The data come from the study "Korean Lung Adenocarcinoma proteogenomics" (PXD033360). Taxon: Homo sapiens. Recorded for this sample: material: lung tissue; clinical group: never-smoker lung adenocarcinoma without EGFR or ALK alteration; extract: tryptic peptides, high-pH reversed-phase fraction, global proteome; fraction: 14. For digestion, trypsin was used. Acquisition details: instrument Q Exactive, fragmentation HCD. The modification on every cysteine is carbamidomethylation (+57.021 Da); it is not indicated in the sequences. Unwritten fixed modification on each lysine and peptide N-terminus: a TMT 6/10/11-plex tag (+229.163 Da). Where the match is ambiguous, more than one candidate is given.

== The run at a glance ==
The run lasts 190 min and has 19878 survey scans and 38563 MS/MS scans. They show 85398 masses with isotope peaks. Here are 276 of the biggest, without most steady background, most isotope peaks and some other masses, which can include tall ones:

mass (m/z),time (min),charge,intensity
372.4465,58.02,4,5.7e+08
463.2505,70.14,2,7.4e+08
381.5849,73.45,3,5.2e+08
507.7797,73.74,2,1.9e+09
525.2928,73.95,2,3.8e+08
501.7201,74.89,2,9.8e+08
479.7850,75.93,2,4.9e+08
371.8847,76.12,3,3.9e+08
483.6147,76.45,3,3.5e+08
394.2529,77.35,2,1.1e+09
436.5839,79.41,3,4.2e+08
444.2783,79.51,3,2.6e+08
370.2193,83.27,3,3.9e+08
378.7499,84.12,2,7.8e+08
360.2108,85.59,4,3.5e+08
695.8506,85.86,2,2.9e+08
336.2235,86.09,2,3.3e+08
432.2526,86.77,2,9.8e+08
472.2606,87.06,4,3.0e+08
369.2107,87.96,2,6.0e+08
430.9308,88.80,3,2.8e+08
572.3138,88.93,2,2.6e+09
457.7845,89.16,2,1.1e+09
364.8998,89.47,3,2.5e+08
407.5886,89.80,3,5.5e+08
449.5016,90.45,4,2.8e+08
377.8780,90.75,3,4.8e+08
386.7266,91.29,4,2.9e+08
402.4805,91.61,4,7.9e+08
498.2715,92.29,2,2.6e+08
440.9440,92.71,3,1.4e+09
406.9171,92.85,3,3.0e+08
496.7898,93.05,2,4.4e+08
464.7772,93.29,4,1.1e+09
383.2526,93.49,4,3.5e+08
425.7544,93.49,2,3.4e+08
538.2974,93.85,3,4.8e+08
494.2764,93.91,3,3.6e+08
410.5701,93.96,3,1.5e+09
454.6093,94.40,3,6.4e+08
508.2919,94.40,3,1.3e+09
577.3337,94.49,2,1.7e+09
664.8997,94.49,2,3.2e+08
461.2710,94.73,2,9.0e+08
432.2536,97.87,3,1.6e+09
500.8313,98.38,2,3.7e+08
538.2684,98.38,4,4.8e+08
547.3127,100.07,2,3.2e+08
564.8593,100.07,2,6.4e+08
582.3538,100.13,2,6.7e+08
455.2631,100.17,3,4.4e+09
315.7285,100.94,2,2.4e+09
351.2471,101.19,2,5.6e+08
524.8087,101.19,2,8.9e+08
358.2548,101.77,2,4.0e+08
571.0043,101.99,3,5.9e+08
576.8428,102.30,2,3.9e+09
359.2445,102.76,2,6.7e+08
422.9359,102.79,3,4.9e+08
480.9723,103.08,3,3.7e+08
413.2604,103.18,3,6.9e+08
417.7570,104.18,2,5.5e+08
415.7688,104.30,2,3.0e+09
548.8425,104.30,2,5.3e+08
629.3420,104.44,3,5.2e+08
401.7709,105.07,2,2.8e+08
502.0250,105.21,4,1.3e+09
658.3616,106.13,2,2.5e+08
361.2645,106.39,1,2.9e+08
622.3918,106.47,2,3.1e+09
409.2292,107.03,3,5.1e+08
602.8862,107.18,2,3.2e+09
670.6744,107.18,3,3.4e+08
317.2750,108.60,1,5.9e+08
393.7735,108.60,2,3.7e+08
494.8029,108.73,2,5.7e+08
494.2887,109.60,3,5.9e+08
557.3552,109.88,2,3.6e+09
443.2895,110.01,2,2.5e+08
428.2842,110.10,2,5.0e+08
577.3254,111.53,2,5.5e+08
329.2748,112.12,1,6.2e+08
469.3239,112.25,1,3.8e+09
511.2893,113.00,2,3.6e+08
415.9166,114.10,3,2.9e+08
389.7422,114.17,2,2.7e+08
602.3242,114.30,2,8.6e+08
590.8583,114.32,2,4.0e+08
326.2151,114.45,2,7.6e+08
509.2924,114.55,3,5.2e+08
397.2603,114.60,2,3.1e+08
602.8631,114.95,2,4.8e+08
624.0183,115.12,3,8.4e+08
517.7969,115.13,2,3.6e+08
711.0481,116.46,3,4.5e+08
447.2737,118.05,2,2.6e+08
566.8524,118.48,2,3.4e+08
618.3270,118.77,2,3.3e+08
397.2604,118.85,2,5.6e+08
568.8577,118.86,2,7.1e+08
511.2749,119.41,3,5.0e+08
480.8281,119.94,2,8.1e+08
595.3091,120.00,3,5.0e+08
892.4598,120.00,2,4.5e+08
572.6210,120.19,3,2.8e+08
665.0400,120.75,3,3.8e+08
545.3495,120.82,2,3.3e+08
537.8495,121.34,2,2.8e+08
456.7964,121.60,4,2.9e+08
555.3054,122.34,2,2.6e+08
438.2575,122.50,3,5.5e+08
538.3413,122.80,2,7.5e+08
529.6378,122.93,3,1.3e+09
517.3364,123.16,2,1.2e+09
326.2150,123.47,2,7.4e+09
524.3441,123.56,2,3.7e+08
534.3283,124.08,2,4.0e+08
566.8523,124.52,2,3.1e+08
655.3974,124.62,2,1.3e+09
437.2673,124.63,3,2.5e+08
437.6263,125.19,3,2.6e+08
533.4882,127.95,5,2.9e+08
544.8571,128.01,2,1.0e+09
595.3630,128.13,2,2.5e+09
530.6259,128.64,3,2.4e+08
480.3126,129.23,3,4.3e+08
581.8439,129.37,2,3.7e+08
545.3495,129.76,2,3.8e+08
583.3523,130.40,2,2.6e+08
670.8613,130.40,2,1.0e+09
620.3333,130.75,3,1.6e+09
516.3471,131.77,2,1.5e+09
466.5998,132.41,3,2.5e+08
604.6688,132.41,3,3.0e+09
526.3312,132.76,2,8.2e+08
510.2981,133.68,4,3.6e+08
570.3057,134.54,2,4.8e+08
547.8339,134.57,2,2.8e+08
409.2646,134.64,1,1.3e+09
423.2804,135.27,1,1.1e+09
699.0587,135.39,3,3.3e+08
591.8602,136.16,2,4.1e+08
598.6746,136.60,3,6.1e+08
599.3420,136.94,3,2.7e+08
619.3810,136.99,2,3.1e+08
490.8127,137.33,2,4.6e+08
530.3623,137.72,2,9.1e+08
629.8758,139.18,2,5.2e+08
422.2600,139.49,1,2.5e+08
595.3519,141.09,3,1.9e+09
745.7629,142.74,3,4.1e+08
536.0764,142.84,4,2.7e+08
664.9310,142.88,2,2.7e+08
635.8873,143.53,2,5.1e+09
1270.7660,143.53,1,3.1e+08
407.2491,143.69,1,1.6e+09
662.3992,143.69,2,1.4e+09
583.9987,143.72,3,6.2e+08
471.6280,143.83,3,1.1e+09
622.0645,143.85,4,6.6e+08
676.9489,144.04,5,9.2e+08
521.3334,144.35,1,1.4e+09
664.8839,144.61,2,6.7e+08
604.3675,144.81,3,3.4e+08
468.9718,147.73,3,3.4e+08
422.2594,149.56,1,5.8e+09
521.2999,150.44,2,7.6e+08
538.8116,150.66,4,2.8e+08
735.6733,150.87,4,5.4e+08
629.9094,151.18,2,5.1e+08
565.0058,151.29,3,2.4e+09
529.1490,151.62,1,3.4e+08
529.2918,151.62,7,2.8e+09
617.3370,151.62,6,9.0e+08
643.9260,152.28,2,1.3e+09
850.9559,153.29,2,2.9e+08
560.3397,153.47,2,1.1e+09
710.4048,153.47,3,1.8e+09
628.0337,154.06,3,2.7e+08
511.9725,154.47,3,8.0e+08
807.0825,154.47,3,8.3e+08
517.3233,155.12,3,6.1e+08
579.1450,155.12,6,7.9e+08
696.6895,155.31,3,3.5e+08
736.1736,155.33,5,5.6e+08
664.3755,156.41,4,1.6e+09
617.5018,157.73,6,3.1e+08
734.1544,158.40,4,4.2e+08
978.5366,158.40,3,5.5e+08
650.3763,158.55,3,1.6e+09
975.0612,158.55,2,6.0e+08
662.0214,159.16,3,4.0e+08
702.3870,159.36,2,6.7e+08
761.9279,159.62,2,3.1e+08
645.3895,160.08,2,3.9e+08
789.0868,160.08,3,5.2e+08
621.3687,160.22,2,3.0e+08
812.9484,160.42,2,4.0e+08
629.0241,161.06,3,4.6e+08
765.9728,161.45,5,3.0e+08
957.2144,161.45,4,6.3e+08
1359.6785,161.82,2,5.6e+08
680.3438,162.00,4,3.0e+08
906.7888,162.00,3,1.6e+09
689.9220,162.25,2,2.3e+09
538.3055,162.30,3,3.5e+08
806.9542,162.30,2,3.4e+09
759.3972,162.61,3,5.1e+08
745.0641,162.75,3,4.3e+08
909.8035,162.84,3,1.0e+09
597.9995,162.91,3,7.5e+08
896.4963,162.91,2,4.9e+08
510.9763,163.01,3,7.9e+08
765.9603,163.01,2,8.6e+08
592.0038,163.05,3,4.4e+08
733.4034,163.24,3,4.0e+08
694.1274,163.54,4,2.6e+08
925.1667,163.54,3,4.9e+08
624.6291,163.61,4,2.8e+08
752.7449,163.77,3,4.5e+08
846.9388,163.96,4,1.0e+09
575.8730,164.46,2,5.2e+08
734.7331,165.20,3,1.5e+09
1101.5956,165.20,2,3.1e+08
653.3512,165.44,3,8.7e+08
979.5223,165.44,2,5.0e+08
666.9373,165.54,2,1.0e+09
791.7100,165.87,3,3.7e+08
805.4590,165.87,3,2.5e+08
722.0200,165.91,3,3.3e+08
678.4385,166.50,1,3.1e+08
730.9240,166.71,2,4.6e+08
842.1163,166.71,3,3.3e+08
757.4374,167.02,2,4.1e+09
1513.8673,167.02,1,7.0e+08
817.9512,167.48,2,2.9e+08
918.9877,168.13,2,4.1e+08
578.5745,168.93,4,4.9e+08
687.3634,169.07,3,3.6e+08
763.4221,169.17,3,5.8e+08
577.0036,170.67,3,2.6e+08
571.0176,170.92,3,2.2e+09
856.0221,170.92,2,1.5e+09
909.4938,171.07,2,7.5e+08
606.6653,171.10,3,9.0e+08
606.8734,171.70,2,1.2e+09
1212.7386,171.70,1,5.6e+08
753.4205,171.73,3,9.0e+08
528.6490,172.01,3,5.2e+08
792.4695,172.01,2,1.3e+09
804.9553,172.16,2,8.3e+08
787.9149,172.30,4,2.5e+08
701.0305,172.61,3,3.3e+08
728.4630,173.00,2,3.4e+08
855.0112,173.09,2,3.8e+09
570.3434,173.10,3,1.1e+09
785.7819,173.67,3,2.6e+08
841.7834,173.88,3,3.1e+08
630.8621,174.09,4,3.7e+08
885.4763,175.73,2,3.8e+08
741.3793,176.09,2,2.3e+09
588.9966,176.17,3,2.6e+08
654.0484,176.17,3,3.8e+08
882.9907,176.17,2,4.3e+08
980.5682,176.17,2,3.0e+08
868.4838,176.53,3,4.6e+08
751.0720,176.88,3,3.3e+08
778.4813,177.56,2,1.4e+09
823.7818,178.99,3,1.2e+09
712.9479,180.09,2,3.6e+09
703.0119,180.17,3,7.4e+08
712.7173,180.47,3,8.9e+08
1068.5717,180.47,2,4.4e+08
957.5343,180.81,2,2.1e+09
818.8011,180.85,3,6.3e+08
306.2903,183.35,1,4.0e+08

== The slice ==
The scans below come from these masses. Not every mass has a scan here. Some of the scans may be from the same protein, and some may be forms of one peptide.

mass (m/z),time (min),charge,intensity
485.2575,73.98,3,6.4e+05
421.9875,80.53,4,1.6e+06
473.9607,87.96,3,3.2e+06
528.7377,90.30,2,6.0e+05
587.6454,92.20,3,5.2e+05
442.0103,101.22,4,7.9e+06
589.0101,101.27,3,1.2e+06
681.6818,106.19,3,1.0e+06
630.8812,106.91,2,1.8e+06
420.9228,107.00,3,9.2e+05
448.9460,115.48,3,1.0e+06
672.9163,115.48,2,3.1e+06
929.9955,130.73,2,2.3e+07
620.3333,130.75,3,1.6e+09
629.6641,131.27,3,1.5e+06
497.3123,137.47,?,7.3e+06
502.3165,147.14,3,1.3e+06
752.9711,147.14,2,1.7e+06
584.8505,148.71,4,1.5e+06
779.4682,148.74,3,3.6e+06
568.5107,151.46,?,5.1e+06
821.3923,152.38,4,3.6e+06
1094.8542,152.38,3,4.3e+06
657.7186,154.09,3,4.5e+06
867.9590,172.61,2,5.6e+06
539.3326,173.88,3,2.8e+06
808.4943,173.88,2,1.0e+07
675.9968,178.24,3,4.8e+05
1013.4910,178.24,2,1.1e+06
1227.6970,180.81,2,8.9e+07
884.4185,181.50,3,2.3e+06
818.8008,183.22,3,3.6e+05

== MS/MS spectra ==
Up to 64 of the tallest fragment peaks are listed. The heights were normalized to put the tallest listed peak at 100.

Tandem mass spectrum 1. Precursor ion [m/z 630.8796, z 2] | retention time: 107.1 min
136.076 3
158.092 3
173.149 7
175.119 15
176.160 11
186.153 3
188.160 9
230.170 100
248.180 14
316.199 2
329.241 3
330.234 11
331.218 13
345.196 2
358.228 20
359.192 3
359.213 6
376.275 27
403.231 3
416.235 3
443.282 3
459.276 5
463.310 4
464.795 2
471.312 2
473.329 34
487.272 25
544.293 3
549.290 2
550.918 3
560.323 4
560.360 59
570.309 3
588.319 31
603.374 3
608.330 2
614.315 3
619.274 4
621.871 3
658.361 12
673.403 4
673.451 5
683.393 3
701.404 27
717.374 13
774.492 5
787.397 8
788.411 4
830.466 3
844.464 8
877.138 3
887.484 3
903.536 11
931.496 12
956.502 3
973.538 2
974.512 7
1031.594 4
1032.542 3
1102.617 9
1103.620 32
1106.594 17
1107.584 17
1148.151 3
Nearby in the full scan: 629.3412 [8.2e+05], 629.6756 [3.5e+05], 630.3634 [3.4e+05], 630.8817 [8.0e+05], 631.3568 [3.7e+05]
Proposed sequence: QETLPSK, confident, 99%
From: Osteopontin (SPP1, P10451)
Assigned peaks: 230.170 [intact tag]; 330.234 [a1]; 358.228 [b1]; 376.275 [y1]; 459.276 [a2]; 463.310 [y2]; 487.272 [b2]; 560.323 [a3]; 560.360 [y3]; 570.309 [b3-H2O]; 588.319 [b3]; 621.871 [prec-H2O++]; 673.451 [y4]; 683.393 [b4-H2O]; 701.404 [b4]; 774.492 [y5]; 903.536 [y6]

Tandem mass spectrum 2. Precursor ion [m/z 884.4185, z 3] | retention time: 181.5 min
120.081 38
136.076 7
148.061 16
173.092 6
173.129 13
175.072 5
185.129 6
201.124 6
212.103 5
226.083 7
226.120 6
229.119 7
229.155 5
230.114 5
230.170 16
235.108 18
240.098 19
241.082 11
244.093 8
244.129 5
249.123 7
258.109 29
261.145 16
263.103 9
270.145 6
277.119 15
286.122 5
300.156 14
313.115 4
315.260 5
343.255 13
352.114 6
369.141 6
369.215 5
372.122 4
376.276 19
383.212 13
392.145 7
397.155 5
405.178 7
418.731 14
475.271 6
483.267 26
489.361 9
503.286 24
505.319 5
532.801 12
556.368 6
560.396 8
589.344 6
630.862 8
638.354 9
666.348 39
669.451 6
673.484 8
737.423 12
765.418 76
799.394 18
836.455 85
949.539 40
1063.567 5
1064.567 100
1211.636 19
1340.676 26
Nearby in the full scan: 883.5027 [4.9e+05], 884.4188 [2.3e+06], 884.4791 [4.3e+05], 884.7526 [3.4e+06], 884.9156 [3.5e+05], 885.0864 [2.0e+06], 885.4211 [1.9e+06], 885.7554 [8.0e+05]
Proposed sequence: LCYVALDFEQEMATAASSSSLE, confident, 99%
From: Actin, cytoplasmic 1 (ACTB, P60709) (or a close relative)
Assigned peaks: 120.081 [Imm-F]; 136.076 [Imm-Y]; 148.061 [y1]; 173.092 [int(AT)]; 173.129 [int(SL-CO)]; 175.072 [int(SS)]; 185.129 [int(AL)]; 201.124 [int(SL)]; 212.103 [int(AAS-H2O)]; 226.120 [int(ATA-H2O)]; 229.119 [int(LD)]; 230.114 [int(AAS)]; 230.170 [intact tag]; 235.108 [int(DF-CO)]; 240.098 [int(EQ-H2O)]; 244.129 [int(ATA)]; 249.123 [int(FE-CO)]; 258.109 [int(EQ)]; 261.145 [y2]; 263.103 [int(DF)]; 277.119 [int(FE)]; 300.156 [int(ALD)]; 315.260 [a1]; 343.255 [b1]; 392.145 [int(DFE)]; 405.178 [int(FEQ)]; 503.286 [b2]; 638.354 [a3]; 666.348 [b3]; 737.423 [a4]; 765.418 [b4]; 836.455 [b5]; 949.539 [b6]; 1064.567 [b7]; 1211.636 [b8]; 1340.676 [b9]

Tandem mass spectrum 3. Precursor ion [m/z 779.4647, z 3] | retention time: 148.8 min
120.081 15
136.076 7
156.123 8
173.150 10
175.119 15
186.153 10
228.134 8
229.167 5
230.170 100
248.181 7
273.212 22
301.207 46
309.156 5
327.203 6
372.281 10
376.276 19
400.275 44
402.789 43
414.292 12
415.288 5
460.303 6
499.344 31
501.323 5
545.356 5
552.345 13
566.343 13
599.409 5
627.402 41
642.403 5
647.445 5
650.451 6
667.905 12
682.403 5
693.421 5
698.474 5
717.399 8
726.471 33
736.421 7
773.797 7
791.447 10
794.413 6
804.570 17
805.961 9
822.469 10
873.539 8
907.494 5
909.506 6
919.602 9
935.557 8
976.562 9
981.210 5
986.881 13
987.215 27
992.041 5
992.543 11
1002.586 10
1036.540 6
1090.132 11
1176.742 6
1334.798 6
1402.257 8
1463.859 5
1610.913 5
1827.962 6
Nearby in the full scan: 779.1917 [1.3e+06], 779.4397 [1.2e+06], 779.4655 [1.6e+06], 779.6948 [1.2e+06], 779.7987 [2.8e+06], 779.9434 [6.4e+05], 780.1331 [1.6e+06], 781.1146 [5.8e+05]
Proposed sequence: AVVQVFEGTSGIDAKK, confident, 99%
From: V-type proton ATPase subunit B, brain isoform (ATP6V1B2, P21281)
Assigned peaks: 120.081 [Imm-F]; 228.134 [int(VQ)]; 230.170 [intact tag]; 273.212 [a1]; 301.207 [b1]; 327.203 [int(VVQ)]; 372.281 [a2]; 376.276 [y1]; 400.275 [b2]; 402.789 [y3++]; 460.303 [y4++]; 499.344 [b3]; 545.356 [y6++]; 599.409 [a4]; 627.402 [b4]; 667.905 [y9++]; 698.474 [a5]; 726.471 [b5]; 804.570 [y3]; 805.961 [y11++]; 873.539 [b6]; 919.602 [y4]; 1002.586 [b7]; 1176.742 [y7]; 1334.798 [y9]; 1463.859 [y10]; 1610.913 [y11]

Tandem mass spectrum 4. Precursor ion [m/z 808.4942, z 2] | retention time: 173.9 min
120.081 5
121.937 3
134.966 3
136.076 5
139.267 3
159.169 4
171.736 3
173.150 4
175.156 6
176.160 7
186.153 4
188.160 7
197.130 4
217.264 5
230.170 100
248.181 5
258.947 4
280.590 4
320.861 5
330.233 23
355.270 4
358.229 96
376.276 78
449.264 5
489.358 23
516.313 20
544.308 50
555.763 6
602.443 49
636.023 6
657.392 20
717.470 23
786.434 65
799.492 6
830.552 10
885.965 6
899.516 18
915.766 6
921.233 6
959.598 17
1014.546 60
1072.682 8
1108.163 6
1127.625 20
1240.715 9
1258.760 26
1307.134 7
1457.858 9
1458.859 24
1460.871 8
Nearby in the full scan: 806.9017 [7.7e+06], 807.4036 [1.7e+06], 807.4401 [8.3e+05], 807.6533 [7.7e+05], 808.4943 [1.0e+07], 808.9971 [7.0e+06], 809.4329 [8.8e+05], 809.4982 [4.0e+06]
Proposed sequence: QWLEIDLLK, confident, 99%
From: Coagulation factor V (F5, P12259)
Assigned peaks: 230.170 [intact tag]; 330.233 [a1]; 358.229 [b1]; 376.276 [y1]; 489.358 [y2]; 516.313 [a2]; 544.308 [b2]; 602.443 [y3]; 657.392 [b3]; 717.470 [y4]; 786.434 [b4]; 799.492 [prec-H2O++]; 830.552 [y5]; 899.516 [b5]; 959.598 [y6]; 1014.546 [b6]; 1072.682 [y7]; 1127.625 [b7]; 1240.715 [b8]; 1258.760 [y8]

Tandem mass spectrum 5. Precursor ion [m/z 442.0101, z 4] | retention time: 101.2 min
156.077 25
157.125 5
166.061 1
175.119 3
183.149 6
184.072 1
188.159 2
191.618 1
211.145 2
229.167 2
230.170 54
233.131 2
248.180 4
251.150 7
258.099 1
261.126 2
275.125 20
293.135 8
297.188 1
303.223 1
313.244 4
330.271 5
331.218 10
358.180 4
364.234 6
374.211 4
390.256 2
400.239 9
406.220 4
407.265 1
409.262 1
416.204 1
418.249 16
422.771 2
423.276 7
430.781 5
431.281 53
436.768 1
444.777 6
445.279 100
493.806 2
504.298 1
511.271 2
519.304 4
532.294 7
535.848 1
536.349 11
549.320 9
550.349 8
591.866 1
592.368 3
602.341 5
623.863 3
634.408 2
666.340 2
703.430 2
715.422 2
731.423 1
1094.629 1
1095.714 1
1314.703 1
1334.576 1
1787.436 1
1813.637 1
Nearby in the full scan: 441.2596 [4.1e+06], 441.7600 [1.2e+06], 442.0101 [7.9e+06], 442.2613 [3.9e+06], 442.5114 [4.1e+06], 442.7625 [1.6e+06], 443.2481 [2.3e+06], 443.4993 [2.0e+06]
Proposed sequence: TSNKPLM[Oxidation]IIHH, confident, 99%
From: Anterior gradient protein 2 homolog (AGR2, O95994)
Assigned peaks: 156.077 [y1]; 183.149 [int(PL-CO)]; 211.145 [int(PL)]; 230.170 [intact tag]; 233.131 [int(LM[Oxidation]-CO)]; 251.150 [int(IH)]; 261.126 [int(LM[Oxidation])]; 275.125 [y2-H2O]; 293.135 [y2]; 303.223 [a1]; 331.218 [b1]; 358.180 [int(PLM[Oxidation])]; 364.234 [int(IIH)]; 374.211 [int(LM[Oxidation]I)]; 390.256 [a2]; 400.239 [b2-H2O]; 406.220 [y3]; 418.249 [b2]; 436.768 [b4-NH3++]; 445.279 [b4++]; 493.806 [b5++]; 504.298 [a3]; 511.271 [int(M[Oxidation]IIH)]; 519.304 [y4]; 532.294 [b3]; 550.349 [b6++]; 602.341 [y5-CH4SO]; 623.863 [b7++]; 666.340 [y5]; 715.422 [y6-CH4SO]

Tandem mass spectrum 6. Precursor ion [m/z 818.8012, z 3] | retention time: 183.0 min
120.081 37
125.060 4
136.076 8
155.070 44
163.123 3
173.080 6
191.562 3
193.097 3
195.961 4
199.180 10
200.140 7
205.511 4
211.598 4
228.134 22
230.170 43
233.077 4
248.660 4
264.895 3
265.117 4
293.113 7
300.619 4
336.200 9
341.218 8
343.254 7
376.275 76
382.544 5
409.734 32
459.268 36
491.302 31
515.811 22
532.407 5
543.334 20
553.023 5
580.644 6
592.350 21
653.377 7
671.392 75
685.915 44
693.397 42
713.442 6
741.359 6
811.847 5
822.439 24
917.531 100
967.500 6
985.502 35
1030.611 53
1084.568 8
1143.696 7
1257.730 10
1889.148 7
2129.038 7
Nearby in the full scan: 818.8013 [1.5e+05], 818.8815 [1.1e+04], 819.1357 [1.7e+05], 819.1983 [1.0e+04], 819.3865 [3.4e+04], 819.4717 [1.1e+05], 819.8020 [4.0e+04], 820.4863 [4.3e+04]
Proposed sequence: LAEQFVLLNLVYETTDK, confident, 99%
From: Anterior gradient protein 2 homolog (AGR2, O95994)
Assigned peaks: 120.081 [Imm-F]; 136.076 [Imm-Y]; 200.140 [int(LN-CO)]; 228.134 [int(LN)]; 230.170 [intact tag]; 265.117 [int(YE-CO)]; 293.113 [int(YE)]; 341.218 [int(LLN)]; 343.254 [b1]; 376.275 [y1]; 491.302 [y2]; 543.334 [b3]; 592.350 [y3]; 653.377 [b4-H2O]; 671.392 [b4]; 693.397 [y4]; 822.439 [y5]; 917.531 [b6]; 967.500 [y6-H2O]; 985.502 [y6]; 1030.611 [b7]; 1084.568 [y7]; 1143.696 [b8]; 1257.730 [b9]

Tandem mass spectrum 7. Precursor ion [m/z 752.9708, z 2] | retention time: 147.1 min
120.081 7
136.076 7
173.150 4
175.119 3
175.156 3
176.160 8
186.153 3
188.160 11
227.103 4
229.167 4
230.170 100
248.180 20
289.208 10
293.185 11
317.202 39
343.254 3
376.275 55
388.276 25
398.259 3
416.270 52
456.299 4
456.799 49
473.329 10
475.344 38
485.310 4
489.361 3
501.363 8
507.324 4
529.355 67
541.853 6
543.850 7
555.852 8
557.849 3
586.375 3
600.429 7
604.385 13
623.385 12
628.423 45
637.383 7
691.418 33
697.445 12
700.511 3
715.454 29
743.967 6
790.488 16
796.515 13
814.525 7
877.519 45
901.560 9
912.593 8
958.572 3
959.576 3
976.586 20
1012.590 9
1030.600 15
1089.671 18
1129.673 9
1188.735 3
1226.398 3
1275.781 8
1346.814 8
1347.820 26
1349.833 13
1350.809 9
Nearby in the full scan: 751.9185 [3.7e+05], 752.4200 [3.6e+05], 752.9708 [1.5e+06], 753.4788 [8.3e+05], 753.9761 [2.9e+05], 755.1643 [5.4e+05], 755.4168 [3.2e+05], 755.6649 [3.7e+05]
Proposed sequence: SVLVSVSEVK, confident, 99%
From: Tripartite motif-containing protein 16 (TRIM16, O95361)
Assigned peaks: 230.170 [intact tag]; 289.208 [a1]; 317.202 [b1]; 376.275 [y1]; 388.276 [a2]; 398.259 [b2-H2O]; 416.270 [b2]; 475.344 [y2]; 501.363 [a3]; 529.355 [b3]; 586.375 [y3-H2O]; 600.429 [a4]; 604.385 [y3]; 628.423 [b4]; 691.418 [y4]; 697.445 [b5-H2O]; 715.454 [b5]; 743.967 [prec-H2O++]; 790.488 [y5]; 796.515 [b6-H2O]; 814.525 [b6]; 877.519 [y6]; 901.560 [b7]; 958.572 [y7-H2O]; 959.576 [y7-H2O isotope]; 976.586 [y7]; 1012.590 [b8-H2O]; 1030.600 [b8]; 1089.671 [y8]; 1129.673 [b9]; 1188.735 [y9]

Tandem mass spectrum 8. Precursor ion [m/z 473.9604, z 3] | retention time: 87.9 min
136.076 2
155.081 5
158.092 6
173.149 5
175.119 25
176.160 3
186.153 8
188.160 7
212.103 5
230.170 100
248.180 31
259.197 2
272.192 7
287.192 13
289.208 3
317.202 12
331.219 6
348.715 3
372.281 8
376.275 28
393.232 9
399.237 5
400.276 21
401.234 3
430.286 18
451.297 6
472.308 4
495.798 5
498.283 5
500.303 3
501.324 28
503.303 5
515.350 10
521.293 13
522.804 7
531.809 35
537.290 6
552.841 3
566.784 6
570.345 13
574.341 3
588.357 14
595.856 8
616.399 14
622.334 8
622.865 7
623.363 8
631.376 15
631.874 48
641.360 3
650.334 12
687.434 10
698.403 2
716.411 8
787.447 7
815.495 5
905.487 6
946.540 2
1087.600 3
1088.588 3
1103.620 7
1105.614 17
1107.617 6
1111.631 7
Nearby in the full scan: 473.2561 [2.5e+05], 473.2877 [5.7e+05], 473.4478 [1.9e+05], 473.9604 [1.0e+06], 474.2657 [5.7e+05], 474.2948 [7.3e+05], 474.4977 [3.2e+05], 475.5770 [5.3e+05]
Proposed sequence: SLASQATRK, confident, 99%
From: ADP-ribosylation factor GTPase-activating protein 3 (ARFGAP3, Q9NP61)
Assigned peaks: 230.170 [intact tag]; 289.208 [a1]; 317.202 [b1]; 376.275 [y1]; 430.286 [b2]; 495.798 [y7++]; 501.324 [b3]; 515.350 [y2-NH3]; 522.804 [b8++]; 570.345 [b4-H2O]; 588.357 [b4]; 616.399 [y3-NH3]; 687.434 [y4-NH3]; 698.403 [b5-H2O]; 716.411 [b5]; 787.447 [b6]; 815.495 [y5-NH3]

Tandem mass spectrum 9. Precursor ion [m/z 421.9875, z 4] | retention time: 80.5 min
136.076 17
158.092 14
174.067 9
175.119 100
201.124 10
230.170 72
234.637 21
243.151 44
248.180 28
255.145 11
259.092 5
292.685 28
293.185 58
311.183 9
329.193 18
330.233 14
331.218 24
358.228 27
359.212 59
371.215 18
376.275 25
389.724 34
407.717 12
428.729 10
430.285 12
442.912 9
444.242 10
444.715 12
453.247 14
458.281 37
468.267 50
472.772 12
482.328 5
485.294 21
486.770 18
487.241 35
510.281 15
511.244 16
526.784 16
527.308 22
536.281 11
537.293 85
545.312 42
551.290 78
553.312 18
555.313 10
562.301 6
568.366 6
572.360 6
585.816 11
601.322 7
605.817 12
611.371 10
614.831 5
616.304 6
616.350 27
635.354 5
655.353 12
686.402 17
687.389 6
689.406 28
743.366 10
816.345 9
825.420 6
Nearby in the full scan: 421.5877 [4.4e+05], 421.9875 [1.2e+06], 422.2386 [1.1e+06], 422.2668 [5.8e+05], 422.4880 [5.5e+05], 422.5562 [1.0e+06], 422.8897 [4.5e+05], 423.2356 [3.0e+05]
Proposed sequence: EVSAAREEVPGRR, confident, 99%
From: V-type proton ATPase subunit B, brain isoform (ATP6V1B2, P21281) (or a close relative)
Assigned peaks: 158.092 [y1-NH3]; 175.119 [y1]; 230.170 [intact tag]; 234.637 [y4-NH3++]; 243.151 [y4++]; 259.092 [int(EE)]; 292.685 [y5++]; 311.183 [int(PGR)]; 331.218 [y2]; 359.212 [b1]; 371.215 [y3-NH3]; 430.285 [a2]; 442.912 [y12+++]; 458.281 [b2]; 468.267 [y4-NH3]; 485.294 [y4]; 486.770 [b7++]; 526.784 [y9-NH3++]; 545.312 [b3]; 551.290 [b8++]; 562.301 [y10-NH3++]; 605.817 [y11-NH3++]; 616.350 [b4]; 655.353 [y12-NH3++]; 687.389 [b5]; 825.420 [y7-NH3]

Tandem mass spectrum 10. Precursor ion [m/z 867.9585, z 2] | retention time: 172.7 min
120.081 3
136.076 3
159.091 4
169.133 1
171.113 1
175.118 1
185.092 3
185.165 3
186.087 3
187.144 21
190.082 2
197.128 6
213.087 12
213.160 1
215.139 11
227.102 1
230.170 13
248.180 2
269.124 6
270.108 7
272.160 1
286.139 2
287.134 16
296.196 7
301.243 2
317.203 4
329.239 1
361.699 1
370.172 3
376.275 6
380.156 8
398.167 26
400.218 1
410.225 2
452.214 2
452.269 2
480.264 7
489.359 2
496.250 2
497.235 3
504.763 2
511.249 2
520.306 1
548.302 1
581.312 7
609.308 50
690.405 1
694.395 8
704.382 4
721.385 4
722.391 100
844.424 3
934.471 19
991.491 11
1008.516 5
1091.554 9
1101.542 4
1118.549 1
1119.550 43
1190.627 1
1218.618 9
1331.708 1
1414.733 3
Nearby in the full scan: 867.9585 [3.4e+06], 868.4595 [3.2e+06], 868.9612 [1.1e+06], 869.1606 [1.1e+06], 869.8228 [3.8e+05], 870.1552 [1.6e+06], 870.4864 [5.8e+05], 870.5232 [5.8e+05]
Proposed sequence: SYELPDGQVITIGN, confident, 99%
From: Actin, cytoplasmic 1 (ACTB, P60709) (or a close relative)
Assigned peaks: 136.076 [Imm-Y]; 171.113 [int(IG)]; 185.092 [int(PD-CO)]; 185.165 [int(VI-CO)]; 186.087 [int(GQ)]; 187.144 [int(IT-CO)]; 190.082 [y2]; 197.128 [int(IT-H2O)]; 213.087 [int(PD)]; 213.160 [int(VI)]; 215.139 [int(IT)]; 230.170 [intact tag]; 270.108 [int(PDG)]; 272.160 [int(TIG)]; 286.139 [y3-NH3]; 317.203 [b1]; 398.167 [int(PDGQ)]; 452.269 [a2]; 480.264 [b2]; 497.235 [int(PDGQV)]; 581.312 [a3]; 609.308 [b3]; 694.395 [a4]; 704.382 [b4-H2O]; 722.391 [b4]; 934.471 [b6]; 991.491 [b7]; 1091.554 [a8]; 1101.542 [b8-H2O]; 1119.550 [b8]; 1190.627 [a9]; 1218.618 [b9]; 1331.708 [b10]; 1414.733 [b11-H2O]

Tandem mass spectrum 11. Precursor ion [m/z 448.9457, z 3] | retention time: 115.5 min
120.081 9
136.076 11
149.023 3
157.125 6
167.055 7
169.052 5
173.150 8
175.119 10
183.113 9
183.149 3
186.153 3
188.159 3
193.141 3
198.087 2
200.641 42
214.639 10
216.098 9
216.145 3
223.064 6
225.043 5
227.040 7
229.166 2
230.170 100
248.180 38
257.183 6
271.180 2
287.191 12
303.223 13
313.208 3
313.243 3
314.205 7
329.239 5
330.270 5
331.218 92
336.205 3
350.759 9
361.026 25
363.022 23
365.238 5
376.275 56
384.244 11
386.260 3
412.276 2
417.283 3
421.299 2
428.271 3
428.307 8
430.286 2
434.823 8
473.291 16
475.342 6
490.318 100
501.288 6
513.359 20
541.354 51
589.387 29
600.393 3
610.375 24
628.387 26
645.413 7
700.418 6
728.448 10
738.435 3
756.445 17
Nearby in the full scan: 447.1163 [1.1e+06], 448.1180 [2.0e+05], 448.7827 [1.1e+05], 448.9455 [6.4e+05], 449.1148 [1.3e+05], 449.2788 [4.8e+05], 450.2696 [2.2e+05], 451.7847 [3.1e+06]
Proposed sequence: TPLSQVNK, confident, 99%
From: Citron Rho-interacting kinase (CIT, O14578)
Assigned peaks: 198.087 [int(SQ-H2O)]; 216.098 [int(SQ)]; 230.170 [intact tag]; 303.223 [a1]; 331.218 [b1]; 376.275 [y1]; 428.271 [b2]; 473.291 [y2-NH3]; 490.318 [y2]; 513.359 [a3]; 541.354 [b3]; 589.387 [y3]; 600.393 [a4]; 610.375 [b4-H2O]; 628.387 [b4]; 700.418 [y4-NH3]; 728.448 [a5]; 738.435 [b5-H2O]; 756.445 [b5]

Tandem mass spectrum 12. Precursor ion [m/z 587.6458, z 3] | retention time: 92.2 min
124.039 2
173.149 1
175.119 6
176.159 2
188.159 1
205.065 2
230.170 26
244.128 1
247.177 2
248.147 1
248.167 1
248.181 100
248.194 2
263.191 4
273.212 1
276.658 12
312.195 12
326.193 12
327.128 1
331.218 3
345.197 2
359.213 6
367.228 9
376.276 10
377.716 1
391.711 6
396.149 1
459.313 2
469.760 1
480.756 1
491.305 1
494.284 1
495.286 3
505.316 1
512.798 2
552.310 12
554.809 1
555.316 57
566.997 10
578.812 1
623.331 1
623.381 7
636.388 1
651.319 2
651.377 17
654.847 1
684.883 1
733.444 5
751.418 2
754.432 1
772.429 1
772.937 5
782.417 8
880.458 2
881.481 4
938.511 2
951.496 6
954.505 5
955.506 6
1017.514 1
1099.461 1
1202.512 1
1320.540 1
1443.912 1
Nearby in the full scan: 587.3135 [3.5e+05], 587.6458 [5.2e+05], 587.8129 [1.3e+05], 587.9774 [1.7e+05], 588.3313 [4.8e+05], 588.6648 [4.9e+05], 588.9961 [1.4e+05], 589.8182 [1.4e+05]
Proposed sequence: HQGVMVGM[Oxidation]GQKD, confident, 99%
From: Actin, cytoplasmic 1 (ACTB, P60709) (or a close relative)
Assigned peaks: 230.170 [intact tag]; 248.147 [b2++]; 276.658 [b3++]; 326.193 [b4++]; 367.228 [b1]; 391.711 [b5++]; 469.760 [b7++]; 491.305 [y2]; 495.286 [b2]; 552.310 [b3]; 623.381 [a4]; 651.377 [b4]; 782.417 [b5]; 881.481 [b6]; 938.511 [b7]

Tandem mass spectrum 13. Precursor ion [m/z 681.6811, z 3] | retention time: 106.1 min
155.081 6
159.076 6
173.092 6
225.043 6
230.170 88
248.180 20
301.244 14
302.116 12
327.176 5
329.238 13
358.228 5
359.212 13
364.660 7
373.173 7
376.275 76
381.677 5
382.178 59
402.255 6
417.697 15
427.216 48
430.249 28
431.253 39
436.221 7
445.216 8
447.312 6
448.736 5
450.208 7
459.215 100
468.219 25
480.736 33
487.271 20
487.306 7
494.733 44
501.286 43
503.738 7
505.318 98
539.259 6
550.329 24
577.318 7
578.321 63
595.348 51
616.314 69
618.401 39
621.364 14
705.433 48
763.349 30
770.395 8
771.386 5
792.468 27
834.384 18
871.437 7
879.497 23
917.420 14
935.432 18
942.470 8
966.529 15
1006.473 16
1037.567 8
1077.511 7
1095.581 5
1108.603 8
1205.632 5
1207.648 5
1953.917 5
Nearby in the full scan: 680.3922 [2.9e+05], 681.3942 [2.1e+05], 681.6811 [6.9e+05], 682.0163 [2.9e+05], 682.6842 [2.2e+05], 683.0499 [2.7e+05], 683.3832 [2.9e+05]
Proposed sequence: EQEM[Oxidation]ATAASSSSLEK, confident, 99%
From: Actin, cytoplasmic 1 (ACTB, P60709) (or a close relative)
Assigned peaks: 155.081 [int(AT-H2O)]; 159.076 [int(AS)]; 173.092 [int(AT)]; 230.170 [intact tag]; 359.212 [b1]; 376.275 [y1]; 487.271 [b2]; 487.306 [y2-H2O]; 505.318 [y2]; 616.314 [b3]; 618.401 [y3]; 705.433 [y4]; 763.349 [b4]; 792.468 [y5]; 834.384 [b5]; 871.437 [b6-CH4SO]; 879.497 [y6]; 917.420 [b6-H2O]; 935.432 [b6]; 942.470 [b7-CH4SO]; 966.529 [y7]; 1006.473 [b7]; 1037.567 [y8]; 1077.511 [b8]; 1108.603 [y9]

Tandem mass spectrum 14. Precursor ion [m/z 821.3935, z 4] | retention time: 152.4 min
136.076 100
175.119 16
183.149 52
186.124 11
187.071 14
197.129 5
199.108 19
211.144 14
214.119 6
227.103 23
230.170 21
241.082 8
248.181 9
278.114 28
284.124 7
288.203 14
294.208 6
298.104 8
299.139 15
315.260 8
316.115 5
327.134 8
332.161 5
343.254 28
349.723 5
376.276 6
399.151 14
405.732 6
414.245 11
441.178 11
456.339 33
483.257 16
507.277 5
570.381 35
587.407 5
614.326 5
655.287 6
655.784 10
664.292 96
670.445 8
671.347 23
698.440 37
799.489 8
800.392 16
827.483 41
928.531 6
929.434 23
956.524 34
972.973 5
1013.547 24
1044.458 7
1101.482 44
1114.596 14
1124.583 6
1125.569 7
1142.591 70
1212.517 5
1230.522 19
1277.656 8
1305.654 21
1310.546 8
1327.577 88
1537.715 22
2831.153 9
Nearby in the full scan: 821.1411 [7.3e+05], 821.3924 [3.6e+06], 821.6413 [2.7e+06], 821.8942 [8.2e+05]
Proposed sequence: LLNQEEGEYYNVPIPEGDEEGNM[Oxidation]ELR, probable, 90%
From: Protein kinase C alpha type (PRKCA, P17252)
Assigned peaks: 136.076 [Imm-Y]; 175.119 [y1]; 230.170 [intact tag]; 284.124 [int(PEG)]; 288.203 [y2]; 298.104 [int(EEG-H2O)]; 315.260 [a1]; 316.115 [int(EEG)]; 343.254 [b1]; 399.151 [int(PEGD)]; 441.178 [int(YYN)]; 456.339 [b2]; 570.381 [b3]; 614.326 [y5-CH4SO]; 670.445 [a4]; 671.347 [y6-CH4SO]; 698.440 [b4]; 799.489 [a5]; 800.392 [y7-CH4SO]; 827.483 [b5]; 928.531 [a6]; 929.434 [y8-CH4SO]; 956.524 [b6]; 1013.547 [b7]; 1044.458 [y9-CH4SO]; 1101.482 [y10-CH4SO]; 1114.596 [a8]; 1124.583 [b8-H2O]; 1125.569 [b8-NH3]; 1142.591 [b8]; 1230.522 [y11-CH4SO]; 1277.656 [a9]; 1305.654 [b9]; 1327.577 [y12-CH4SO]; 1537.715 [y14-CH4SO]

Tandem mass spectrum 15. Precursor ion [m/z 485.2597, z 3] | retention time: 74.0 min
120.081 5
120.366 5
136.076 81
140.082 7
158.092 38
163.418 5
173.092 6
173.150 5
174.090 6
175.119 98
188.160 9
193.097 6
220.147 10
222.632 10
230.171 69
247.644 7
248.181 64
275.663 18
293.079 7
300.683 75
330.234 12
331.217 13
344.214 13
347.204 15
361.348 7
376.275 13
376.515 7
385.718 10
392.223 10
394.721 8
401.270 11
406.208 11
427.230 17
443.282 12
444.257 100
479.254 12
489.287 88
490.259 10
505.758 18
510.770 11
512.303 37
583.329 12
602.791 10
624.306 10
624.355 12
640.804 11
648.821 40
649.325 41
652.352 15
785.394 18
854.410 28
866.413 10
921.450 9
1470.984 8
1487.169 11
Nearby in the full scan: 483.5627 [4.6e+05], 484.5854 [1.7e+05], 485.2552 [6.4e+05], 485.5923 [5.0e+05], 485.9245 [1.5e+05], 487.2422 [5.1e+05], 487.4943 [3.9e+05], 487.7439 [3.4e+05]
Proposed sequence: TTGYSDRPTAR, confident, 99%
From: ADP-ribosylation factor GTPase-activating protein 3 (ARFGAP3, Q9NP61)
Assigned peaks: 136.076 [Imm-Y]; 158.092 [y1-NH3]; 173.092 [int(TA)]; 175.119 [y1]; 222.632 [y4++]; 230.171 [intact tag]; 300.683 [y5++]; 331.217 [b1]; 347.204 [y3]; 427.230 [y4-NH3]; 444.257 [y4]; 479.254 [prec-H2O+++]; 489.287 [b3]; 505.758 [b7++]; 583.329 [y5-NH3]; 624.355 [a4]; 652.352 [b4]; 785.394 [y7-NH3]; 854.410 [b6]

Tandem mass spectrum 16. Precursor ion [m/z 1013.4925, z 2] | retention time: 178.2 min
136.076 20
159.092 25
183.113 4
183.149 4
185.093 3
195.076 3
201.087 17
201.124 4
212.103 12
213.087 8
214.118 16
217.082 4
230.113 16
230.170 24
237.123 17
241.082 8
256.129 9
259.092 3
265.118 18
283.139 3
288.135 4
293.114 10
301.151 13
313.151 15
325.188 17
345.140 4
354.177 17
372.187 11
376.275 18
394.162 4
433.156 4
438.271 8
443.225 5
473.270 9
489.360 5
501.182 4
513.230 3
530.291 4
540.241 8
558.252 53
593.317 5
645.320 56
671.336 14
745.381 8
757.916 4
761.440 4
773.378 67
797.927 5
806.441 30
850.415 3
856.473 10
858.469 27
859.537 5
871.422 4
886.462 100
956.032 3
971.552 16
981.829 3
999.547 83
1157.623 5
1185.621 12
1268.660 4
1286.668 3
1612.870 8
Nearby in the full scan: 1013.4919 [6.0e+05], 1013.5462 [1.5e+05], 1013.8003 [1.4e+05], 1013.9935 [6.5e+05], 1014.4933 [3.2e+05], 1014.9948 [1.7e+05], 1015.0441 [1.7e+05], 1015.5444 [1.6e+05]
Proposed sequence: GWGDQLIWTQTYEEA, confident, 99%
From: Anterior gradient protein 2 homolog (AGR2, O95994)
Assigned peaks: 136.076 [Imm-Y]; 159.092 [Imm-W]; 201.087 [y2-H2O]; 212.103 [int(TQ-H2O)]; 230.113 [int(TQ)]; 230.170 [intact tag]; 237.123 [int(TY-CO)]; 241.082 [int(EE-H2O)]; 259.092 [int(EE)]; 265.118 [int(TY)]; 288.135 [int(WT)]; 293.114 [int(YE)]; 394.162 [int(TYE)]; 473.270 [b2]; 530.291 [b3]; 645.320 [b4]; 745.381 [a5]; 773.378 [b5]; 858.469 [a6]; 886.462 [b6]; 971.552 [a7]; 999.547 [b7]; 1157.623 [a8]; 1185.621 [b8]; 1268.660 [b9-H2O]; 1286.668 [b9]

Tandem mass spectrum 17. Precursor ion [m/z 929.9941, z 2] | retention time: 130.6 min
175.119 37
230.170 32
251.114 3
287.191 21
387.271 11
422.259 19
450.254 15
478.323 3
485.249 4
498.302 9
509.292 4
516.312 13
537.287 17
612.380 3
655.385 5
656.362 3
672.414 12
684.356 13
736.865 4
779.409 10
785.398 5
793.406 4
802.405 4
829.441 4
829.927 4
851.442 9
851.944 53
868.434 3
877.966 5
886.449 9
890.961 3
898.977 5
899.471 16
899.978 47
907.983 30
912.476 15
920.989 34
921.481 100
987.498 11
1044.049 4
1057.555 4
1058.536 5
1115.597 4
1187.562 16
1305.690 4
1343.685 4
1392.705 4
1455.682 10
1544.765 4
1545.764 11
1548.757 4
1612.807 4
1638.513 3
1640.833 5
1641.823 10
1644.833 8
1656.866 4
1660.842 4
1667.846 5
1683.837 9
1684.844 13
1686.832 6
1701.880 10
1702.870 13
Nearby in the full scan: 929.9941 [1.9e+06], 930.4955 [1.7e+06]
Proposed sequence: GYSFTTTAEREIVR, confident, 99%
From: Actin, cytoplasmic 1 (ACTB, P60709) (or a close relative)
Assigned peaks: 175.119 [y1]; 230.170 [intact tag]; 287.191 [b1]; 387.271 [y3]; 422.259 [a2]; 450.254 [b2]; 498.302 [y4-H2O]; 509.292 [a3]; 516.312 [y4]; 537.287 [b3]; 655.385 [y5-NH3]; 656.362 [a4]; 672.414 [y5]; 684.356 [b4]; 736.865 [b11++]; 785.398 [b5]; 793.406 [b12++]; 868.434 [b6-H2O]; 886.449 [b6]; 920.989 [prec-H2O++]; 921.481 [prec-NH3++]; 987.498 [b7]; 1057.555 [y9-NH3]; 1058.536 [b8]; 1305.690 [y11-NH3]; 1343.685 [b10]; 1392.705 [y12-NH3]; 1455.682 [b11-NH3]; 1667.846 [b13-NH3]

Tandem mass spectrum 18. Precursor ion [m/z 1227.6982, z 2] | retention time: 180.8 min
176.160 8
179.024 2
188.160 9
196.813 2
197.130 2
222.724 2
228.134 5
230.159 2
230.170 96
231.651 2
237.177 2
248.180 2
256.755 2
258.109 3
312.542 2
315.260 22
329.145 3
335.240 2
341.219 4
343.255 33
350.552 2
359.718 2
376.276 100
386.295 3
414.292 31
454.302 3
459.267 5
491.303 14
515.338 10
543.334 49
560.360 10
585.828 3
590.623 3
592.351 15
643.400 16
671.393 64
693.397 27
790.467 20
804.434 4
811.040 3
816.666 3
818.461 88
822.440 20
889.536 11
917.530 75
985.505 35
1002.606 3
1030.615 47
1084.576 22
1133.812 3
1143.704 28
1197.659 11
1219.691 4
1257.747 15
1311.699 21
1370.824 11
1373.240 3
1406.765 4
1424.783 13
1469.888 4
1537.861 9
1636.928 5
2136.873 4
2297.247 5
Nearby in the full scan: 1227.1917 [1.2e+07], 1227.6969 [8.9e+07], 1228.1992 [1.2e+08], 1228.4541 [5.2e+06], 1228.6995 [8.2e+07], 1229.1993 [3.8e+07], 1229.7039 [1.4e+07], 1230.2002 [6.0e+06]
Same neutral mass as scan 6, at another charge, but 2 min earlier. Shared peaks include scan 6's b9, y1, y2, y3, y4, y5, y6 and y7.
Proposed sequence: LAEQFVLLNLVYETTDK, confident, 99%
From: Anterior gradient protein 2 homolog (AGR2, O95994)
Assigned peaks: 228.134 [int(LN)]; 230.170 [intact tag]; 258.109 [int(EQ)]; 315.260 [a1]; 329.145 [int(AEQ)]; 341.219 [int(LLN)]; 343.255 [b1]; 376.276 [y1]; 386.295 [a2]; 414.292 [b2]; 454.302 [int(LLNL)]; 491.303 [y2]; 515.338 [a3]; 543.334 [b3]; 592.351 [y3]; 643.400 [a4]; 671.393 [b4]; 693.397 [y4]; 790.467 [a5]; 804.434 [y5-H2O]; 818.461 [b5]; 822.440 [y5]; 889.536 [a6]; 917.530 [b6]; 985.505 [y6]; 1030.615 [b7]; 1084.576 [y7]; 1143.704 [b8]; 1197.659 [y8]; 1257.747 [b9]; 1311.699 [y9]; 1370.824 [b10]; 1406.765 [y10-H2O]; 1424.783 [y10]; 1469.888 [b11]; 1537.861 [y11]; 1636.928 [y12]

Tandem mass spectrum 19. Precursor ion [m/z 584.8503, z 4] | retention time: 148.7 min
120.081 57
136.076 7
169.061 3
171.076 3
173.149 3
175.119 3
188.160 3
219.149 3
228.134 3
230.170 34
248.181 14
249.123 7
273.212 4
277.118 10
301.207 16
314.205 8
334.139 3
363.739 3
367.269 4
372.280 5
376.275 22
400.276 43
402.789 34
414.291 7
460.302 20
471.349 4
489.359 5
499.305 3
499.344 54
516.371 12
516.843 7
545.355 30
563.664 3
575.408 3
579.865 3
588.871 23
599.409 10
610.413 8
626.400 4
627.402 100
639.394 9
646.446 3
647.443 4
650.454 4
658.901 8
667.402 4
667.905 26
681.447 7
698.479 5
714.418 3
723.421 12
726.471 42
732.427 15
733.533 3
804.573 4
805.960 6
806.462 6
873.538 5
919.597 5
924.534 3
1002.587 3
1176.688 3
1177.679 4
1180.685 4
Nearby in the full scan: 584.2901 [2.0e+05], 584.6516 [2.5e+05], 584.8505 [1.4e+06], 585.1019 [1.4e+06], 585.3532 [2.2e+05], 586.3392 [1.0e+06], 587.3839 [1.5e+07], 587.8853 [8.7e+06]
The same neutral mass as scan 3, in a different charge state and at about the same time. Shared peaks include that scan's y1, y3, y3++, y4, y4++, y6++, y9++ and y11++.
Proposed sequence: AVVQVFEGTSGIDAKK, confident, 99%
From: V-type proton ATPase subunit B, brain isoform (ATP6V1B2, P21281)
Assigned peaks: 120.081 [Imm-F]; 228.134 [int(VQ)]; 230.170 [intact tag]; 249.123 [int(FE-CO)]; 273.212 [a1]; 277.118 [int(FE)]; 301.207 [b1]; 334.139 [int(FEG)]; 367.269 [y2++]; 372.280 [a2]; 376.275 [y1]; 400.276 [b2]; 402.789 [y3++]; 460.302 [y4++]; 471.349 [a3]; 499.344 [b3]; 516.843 [y5++]; 545.355 [y6++]; 579.865 [y7-H2O++]; 588.871 [y7++]; 599.409 [a4]; 627.402 [b4]; 639.394 [y8++]; 658.901 [y9-H2O++]; 667.905 [y9++]; 698.479 [a5]; 723.421 [y10-H2O++]; 726.471 [b5]; 732.427 [y10++]; 733.533 [y2]; 804.573 [y3]; 805.960 [y11++]; 806.462 [y11++ isotope]; 873.538 [b6]; 919.597 [y4]; 1002.587 [b7]

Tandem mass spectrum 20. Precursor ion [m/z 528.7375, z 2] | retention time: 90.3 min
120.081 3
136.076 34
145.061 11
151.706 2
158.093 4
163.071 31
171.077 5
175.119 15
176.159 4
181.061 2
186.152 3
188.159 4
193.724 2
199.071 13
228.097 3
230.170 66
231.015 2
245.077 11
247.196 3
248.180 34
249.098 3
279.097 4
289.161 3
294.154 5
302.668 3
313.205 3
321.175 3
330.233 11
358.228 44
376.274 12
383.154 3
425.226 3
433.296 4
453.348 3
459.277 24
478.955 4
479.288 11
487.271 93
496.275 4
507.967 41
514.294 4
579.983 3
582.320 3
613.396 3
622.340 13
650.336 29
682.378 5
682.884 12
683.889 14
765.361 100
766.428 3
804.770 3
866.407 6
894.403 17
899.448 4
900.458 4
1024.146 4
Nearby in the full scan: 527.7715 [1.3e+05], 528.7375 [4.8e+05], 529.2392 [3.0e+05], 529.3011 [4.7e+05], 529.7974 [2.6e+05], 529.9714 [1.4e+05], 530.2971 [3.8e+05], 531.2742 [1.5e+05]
Proposed sequence: QEYDESG, probable, 85%
From: Actin, cytoplasmic 1 (ACTB, P60709) (or a close relative)
Assigned peaks: 136.076 [Imm-Y]; 145.061 [y2-H2O]; 163.071 [y2]; 230.170 [intact tag]; 245.077 [int(DE)]; 279.097 [int(YD)]; 330.233 [a1]; 358.228 [b1]; 459.277 [a2]; 487.271 [b2]; 622.340 [a3]; 650.336 [b3]; 765.361 [b4]; 866.407 [a5]; 894.403 [b5]

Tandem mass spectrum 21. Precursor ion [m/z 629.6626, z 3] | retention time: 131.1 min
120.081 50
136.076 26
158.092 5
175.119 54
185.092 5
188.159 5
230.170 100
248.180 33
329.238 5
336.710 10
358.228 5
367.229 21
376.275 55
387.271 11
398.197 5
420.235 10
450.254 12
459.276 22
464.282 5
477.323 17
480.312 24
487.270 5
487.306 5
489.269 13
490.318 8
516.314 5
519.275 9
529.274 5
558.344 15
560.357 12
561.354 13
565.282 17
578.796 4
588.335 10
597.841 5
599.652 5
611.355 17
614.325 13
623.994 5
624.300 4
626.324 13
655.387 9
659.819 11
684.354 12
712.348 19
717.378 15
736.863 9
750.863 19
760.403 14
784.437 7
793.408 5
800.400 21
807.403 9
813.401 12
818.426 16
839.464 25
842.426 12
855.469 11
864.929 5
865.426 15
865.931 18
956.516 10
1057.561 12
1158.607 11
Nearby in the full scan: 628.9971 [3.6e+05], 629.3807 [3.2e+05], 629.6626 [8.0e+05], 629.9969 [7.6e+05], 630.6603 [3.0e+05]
Relative to scan 17, the neutral mass is about 27.99 Da heavier. Shared peaks include scan 17's b2, y1, y3 and y4. Moved by the same mass, divided by the ion's charge: scan 17's b3 to 565.282, b4 to 712.348, b5 to 813.401, b11++ to 750.863, b12++ to 807.403.
Proposed sequence: GYS[Formyl]FTTTAEREIVR, probable, 90%
From: Actin, cytoplasmic 1 (ACTB, P60709) (or a close relative)
Assigned peaks: 120.081 [Imm-F]; 136.076 [Imm-Y]; 158.092 [y1-NH3]; 175.119 [y1]; 230.170 [intact tag]; 336.710 [y5++]; 387.271 [y3]; 450.254 [b2]; 487.270 [y8++]; 516.314 [y4]; 565.282 [b3]; 623.994 [prec-NH3+++]; 655.387 [y5-NH3]; 684.354 [a4]; 712.348 [b4]; 750.863 [b11++]; 784.437 [y6-NH3]; 807.403 [b12++]; 813.401 [b5]; 855.469 [y7-NH3]; 956.516 [y8-NH3]; 1057.561 [y9-NH3]; 1158.607 [y10-NH3]

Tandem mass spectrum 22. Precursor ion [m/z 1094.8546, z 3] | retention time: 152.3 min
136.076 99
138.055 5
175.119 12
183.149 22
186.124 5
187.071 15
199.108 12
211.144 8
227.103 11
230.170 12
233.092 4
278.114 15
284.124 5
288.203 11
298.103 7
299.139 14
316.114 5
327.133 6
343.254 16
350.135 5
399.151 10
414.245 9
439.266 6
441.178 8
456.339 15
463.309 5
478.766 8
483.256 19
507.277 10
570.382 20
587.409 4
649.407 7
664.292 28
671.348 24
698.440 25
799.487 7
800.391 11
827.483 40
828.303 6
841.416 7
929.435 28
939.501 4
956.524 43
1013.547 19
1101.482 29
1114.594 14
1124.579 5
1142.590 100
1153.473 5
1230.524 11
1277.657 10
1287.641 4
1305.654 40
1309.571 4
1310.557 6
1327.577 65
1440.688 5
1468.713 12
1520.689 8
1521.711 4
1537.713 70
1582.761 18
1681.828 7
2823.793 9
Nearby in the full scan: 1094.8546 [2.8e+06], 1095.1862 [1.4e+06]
Same neutral mass as scan 14, at another charge and at about the same time. The peaks in common include that scan's b4, b5, b6, b7, b8, b9, y1 and y2.
Proposed sequence: LLNQEEGEYYNVPIPEGDEEGNM[Oxidation]ELR, probable, 90%
From: Protein kinase C alpha type (PRKCA, P17252)
Assigned peaks: 136.076 [Imm-Y]; 175.119 [y1]; 183.149 [int(PI-CO)]; 187.071 [int(EG)]; 199.108 [int(PE-CO)]; 211.144 [int(PI)]; 227.103 [int(PE)]; 230.170 [intact tag]; 278.114 [int(YN)]; 284.124 [int(PEG)]; 288.203 [y2]; 298.103 [int(EEG-H2O)]; 299.139 [int(YY-CO)]; 316.114 [int(EEG)]; 327.133 [int(YY)]; 343.254 [b1]; 350.135 [int(GEY)]; 399.151 [int(PEGD)]; 441.178 [int(YYN)]; 456.339 [b2]; 570.382 [b3]; 671.348 [y6-CH4SO]; 698.440 [b4]; 799.487 [a5]; 800.391 [y7-CH4SO]; 827.483 [b5]; 929.435 [y8-CH4SO]; 939.501 [b6-NH3]; 956.524 [b6]; 1013.547 [b7]; 1101.482 [y10-CH4SO]; 1114.594 [a8]; 1124.579 [b8-H2O]; 1142.590 [b8]; 1230.524 [y11-CH4SO]; 1277.657 [a9]; 1287.641 [b9-H2O]; 1305.654 [b9]; 1327.577 [y12-CH4SO]; 1468.713 [b10]; 1537.713 [y14-CH4SO]; 1582.761 [b11]; 1681.828 [b12]

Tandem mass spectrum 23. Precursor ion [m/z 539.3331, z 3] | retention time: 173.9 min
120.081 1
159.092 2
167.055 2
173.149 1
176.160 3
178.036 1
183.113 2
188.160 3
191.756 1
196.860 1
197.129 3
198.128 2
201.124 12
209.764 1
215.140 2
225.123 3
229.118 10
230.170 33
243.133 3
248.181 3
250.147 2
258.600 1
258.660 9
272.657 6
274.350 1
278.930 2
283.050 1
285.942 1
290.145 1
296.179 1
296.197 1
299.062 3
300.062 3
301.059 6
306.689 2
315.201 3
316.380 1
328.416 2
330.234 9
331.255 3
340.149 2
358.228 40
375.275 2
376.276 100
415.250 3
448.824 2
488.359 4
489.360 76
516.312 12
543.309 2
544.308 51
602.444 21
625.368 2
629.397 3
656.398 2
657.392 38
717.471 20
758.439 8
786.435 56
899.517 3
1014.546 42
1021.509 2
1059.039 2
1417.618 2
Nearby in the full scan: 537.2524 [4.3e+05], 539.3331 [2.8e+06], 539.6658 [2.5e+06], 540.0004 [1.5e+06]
Same neutral mass as scan 4, in a different charge state and at about the same time. Recurring here: that scan's b3, b4, b5, b6, y1, y2, y3 and y4.
Proposed sequence: QWLEIDLLK, confident, 99%
From: Coagulation factor V (F5, P12259)
Assigned peaks: 159.092 [Imm-W]; 201.124 [int(ID-CO)]; 215.140 [int(LE-CO)]; 225.123 [int(LE-H2O)]; 229.118 [int(ID)]; 230.170 [intact tag]; 243.133 [int(LE)]; 330.234 [a1]; 358.228 [b1]; 376.276 [y1]; 489.360 [y2]; 516.312 [a2]; 544.308 [b2]; 602.444 [y3]; 629.397 [a3]; 657.392 [b3]; 717.471 [y4]; 758.439 [a4]; 786.435 [b4]; 899.517 [b5]; 1014.546 [b6]

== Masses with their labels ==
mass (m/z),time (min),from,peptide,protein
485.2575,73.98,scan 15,TTGYSDRPTAR,ARFGAP3
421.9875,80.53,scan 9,EVSAAREEVPGRR,ATP6V1B2 (or a close relative)
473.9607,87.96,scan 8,SLASQATRK,ARFGAP3
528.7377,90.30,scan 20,QEYDESG,ACTB (or a close relative)
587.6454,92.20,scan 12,HQGVMVGM[Oxidation]GQKD,ACTB (or a close relative)
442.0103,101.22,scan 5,TSNKPLM[Oxidation]IIHH,AGR2
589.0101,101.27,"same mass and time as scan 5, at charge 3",TSNKPLM[Oxidation]IIHH,AGR2
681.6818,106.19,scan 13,EQEM[Oxidation]ATAASSSSLEK,ACTB (or a close relative)
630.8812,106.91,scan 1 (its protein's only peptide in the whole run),QETLPSK,SPP1 (rests on one peptide)
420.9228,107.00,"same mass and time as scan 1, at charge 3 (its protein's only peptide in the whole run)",QETLPSK,SPP1 (rests on one peptide)
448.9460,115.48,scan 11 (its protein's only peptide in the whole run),TPLSQVNK,CIT (rests on one peptide)
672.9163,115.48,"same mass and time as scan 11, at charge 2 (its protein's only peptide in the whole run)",TPLSQVNK,CIT (rests on one peptide)
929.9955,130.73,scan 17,GYSFTTTAEREIVR,ACTB (or a close relative)
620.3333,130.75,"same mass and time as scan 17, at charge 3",GYSFTTTAEREIVR,ACTB (or a close relative)
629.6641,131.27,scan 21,GYS[Formyl]FTTTAEREIVR,ACTB (or a close relative)
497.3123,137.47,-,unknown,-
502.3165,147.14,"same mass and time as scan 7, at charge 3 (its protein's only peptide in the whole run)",SVLVSVSEVK,TRIM16 (rests on one peptide)
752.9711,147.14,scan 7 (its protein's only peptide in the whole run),SVLVSVSEVK,TRIM16 (rests on one peptide)
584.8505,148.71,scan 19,AVVQVFEGTSGIDAKK,ATP6V1B2
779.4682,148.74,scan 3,AVVQVFEGTSGIDAKK,ATP6V1B2
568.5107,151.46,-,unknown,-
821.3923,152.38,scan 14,LLNQEEGEYYNVPIPEGDEEGNM[Oxidation]ELR,PRKCA
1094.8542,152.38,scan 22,LLNQEEGEYYNVPIPEGDEEGNM[Oxidation]ELR,PRKCA
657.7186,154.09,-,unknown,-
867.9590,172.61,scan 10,SYELPDGQVITIGN,ACTB (or a close relative)
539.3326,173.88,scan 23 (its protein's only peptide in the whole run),QWLEIDLLK,F5 (rests on one peptide)
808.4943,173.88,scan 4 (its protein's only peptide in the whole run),QWLEIDLLK,F5 (rests on one peptide)
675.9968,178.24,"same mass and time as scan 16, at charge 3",GWGDQLIWTQTYEEA,AGR2
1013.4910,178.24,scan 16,GWGDQLIWTQTYEEA,AGR2
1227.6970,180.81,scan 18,LAEQFVLLNLVYETTDK,AGR2
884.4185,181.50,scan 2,LCYVALDFEQEMATAASSSSLE,ACTB (or a close relative)
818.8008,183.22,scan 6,LAEQFVLLNLVYETTDK,AGR2

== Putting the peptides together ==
- Scans 2, 10, 12, 13, 17, 20 and 21: 6 peptides of Actin, cytoplasmic 1 (ACTB, P60709). These scans cover residues 40-51, 197-210, 216-252 and 360-366 of its 375 residues. Each could also come from a close relative.
- Scans 3, 9 and 19: 2 peptides of V-type proton ATPase subunit B, brain isoform (ATP6V1B2, P21281). These scans cover residues 94-109 and 309-321 of its 511 residues. 1 of the peptides could also come from a close relative.
- Scans 5, 6, 16 and 18: 3 peptides of Anterior gradient protein 2 homolog (AGR2, O95994). These scans cover residues 47-61, 67-77 and 100-116 of its 175 residues.
- Scans 8 and 15: 2 peptides of ADP-ribosylation factor GTPase-activating protein 3 (ARFGAP3, Q9NP61). These scans cover residues 119-127 and 393-403 of its 516 residues.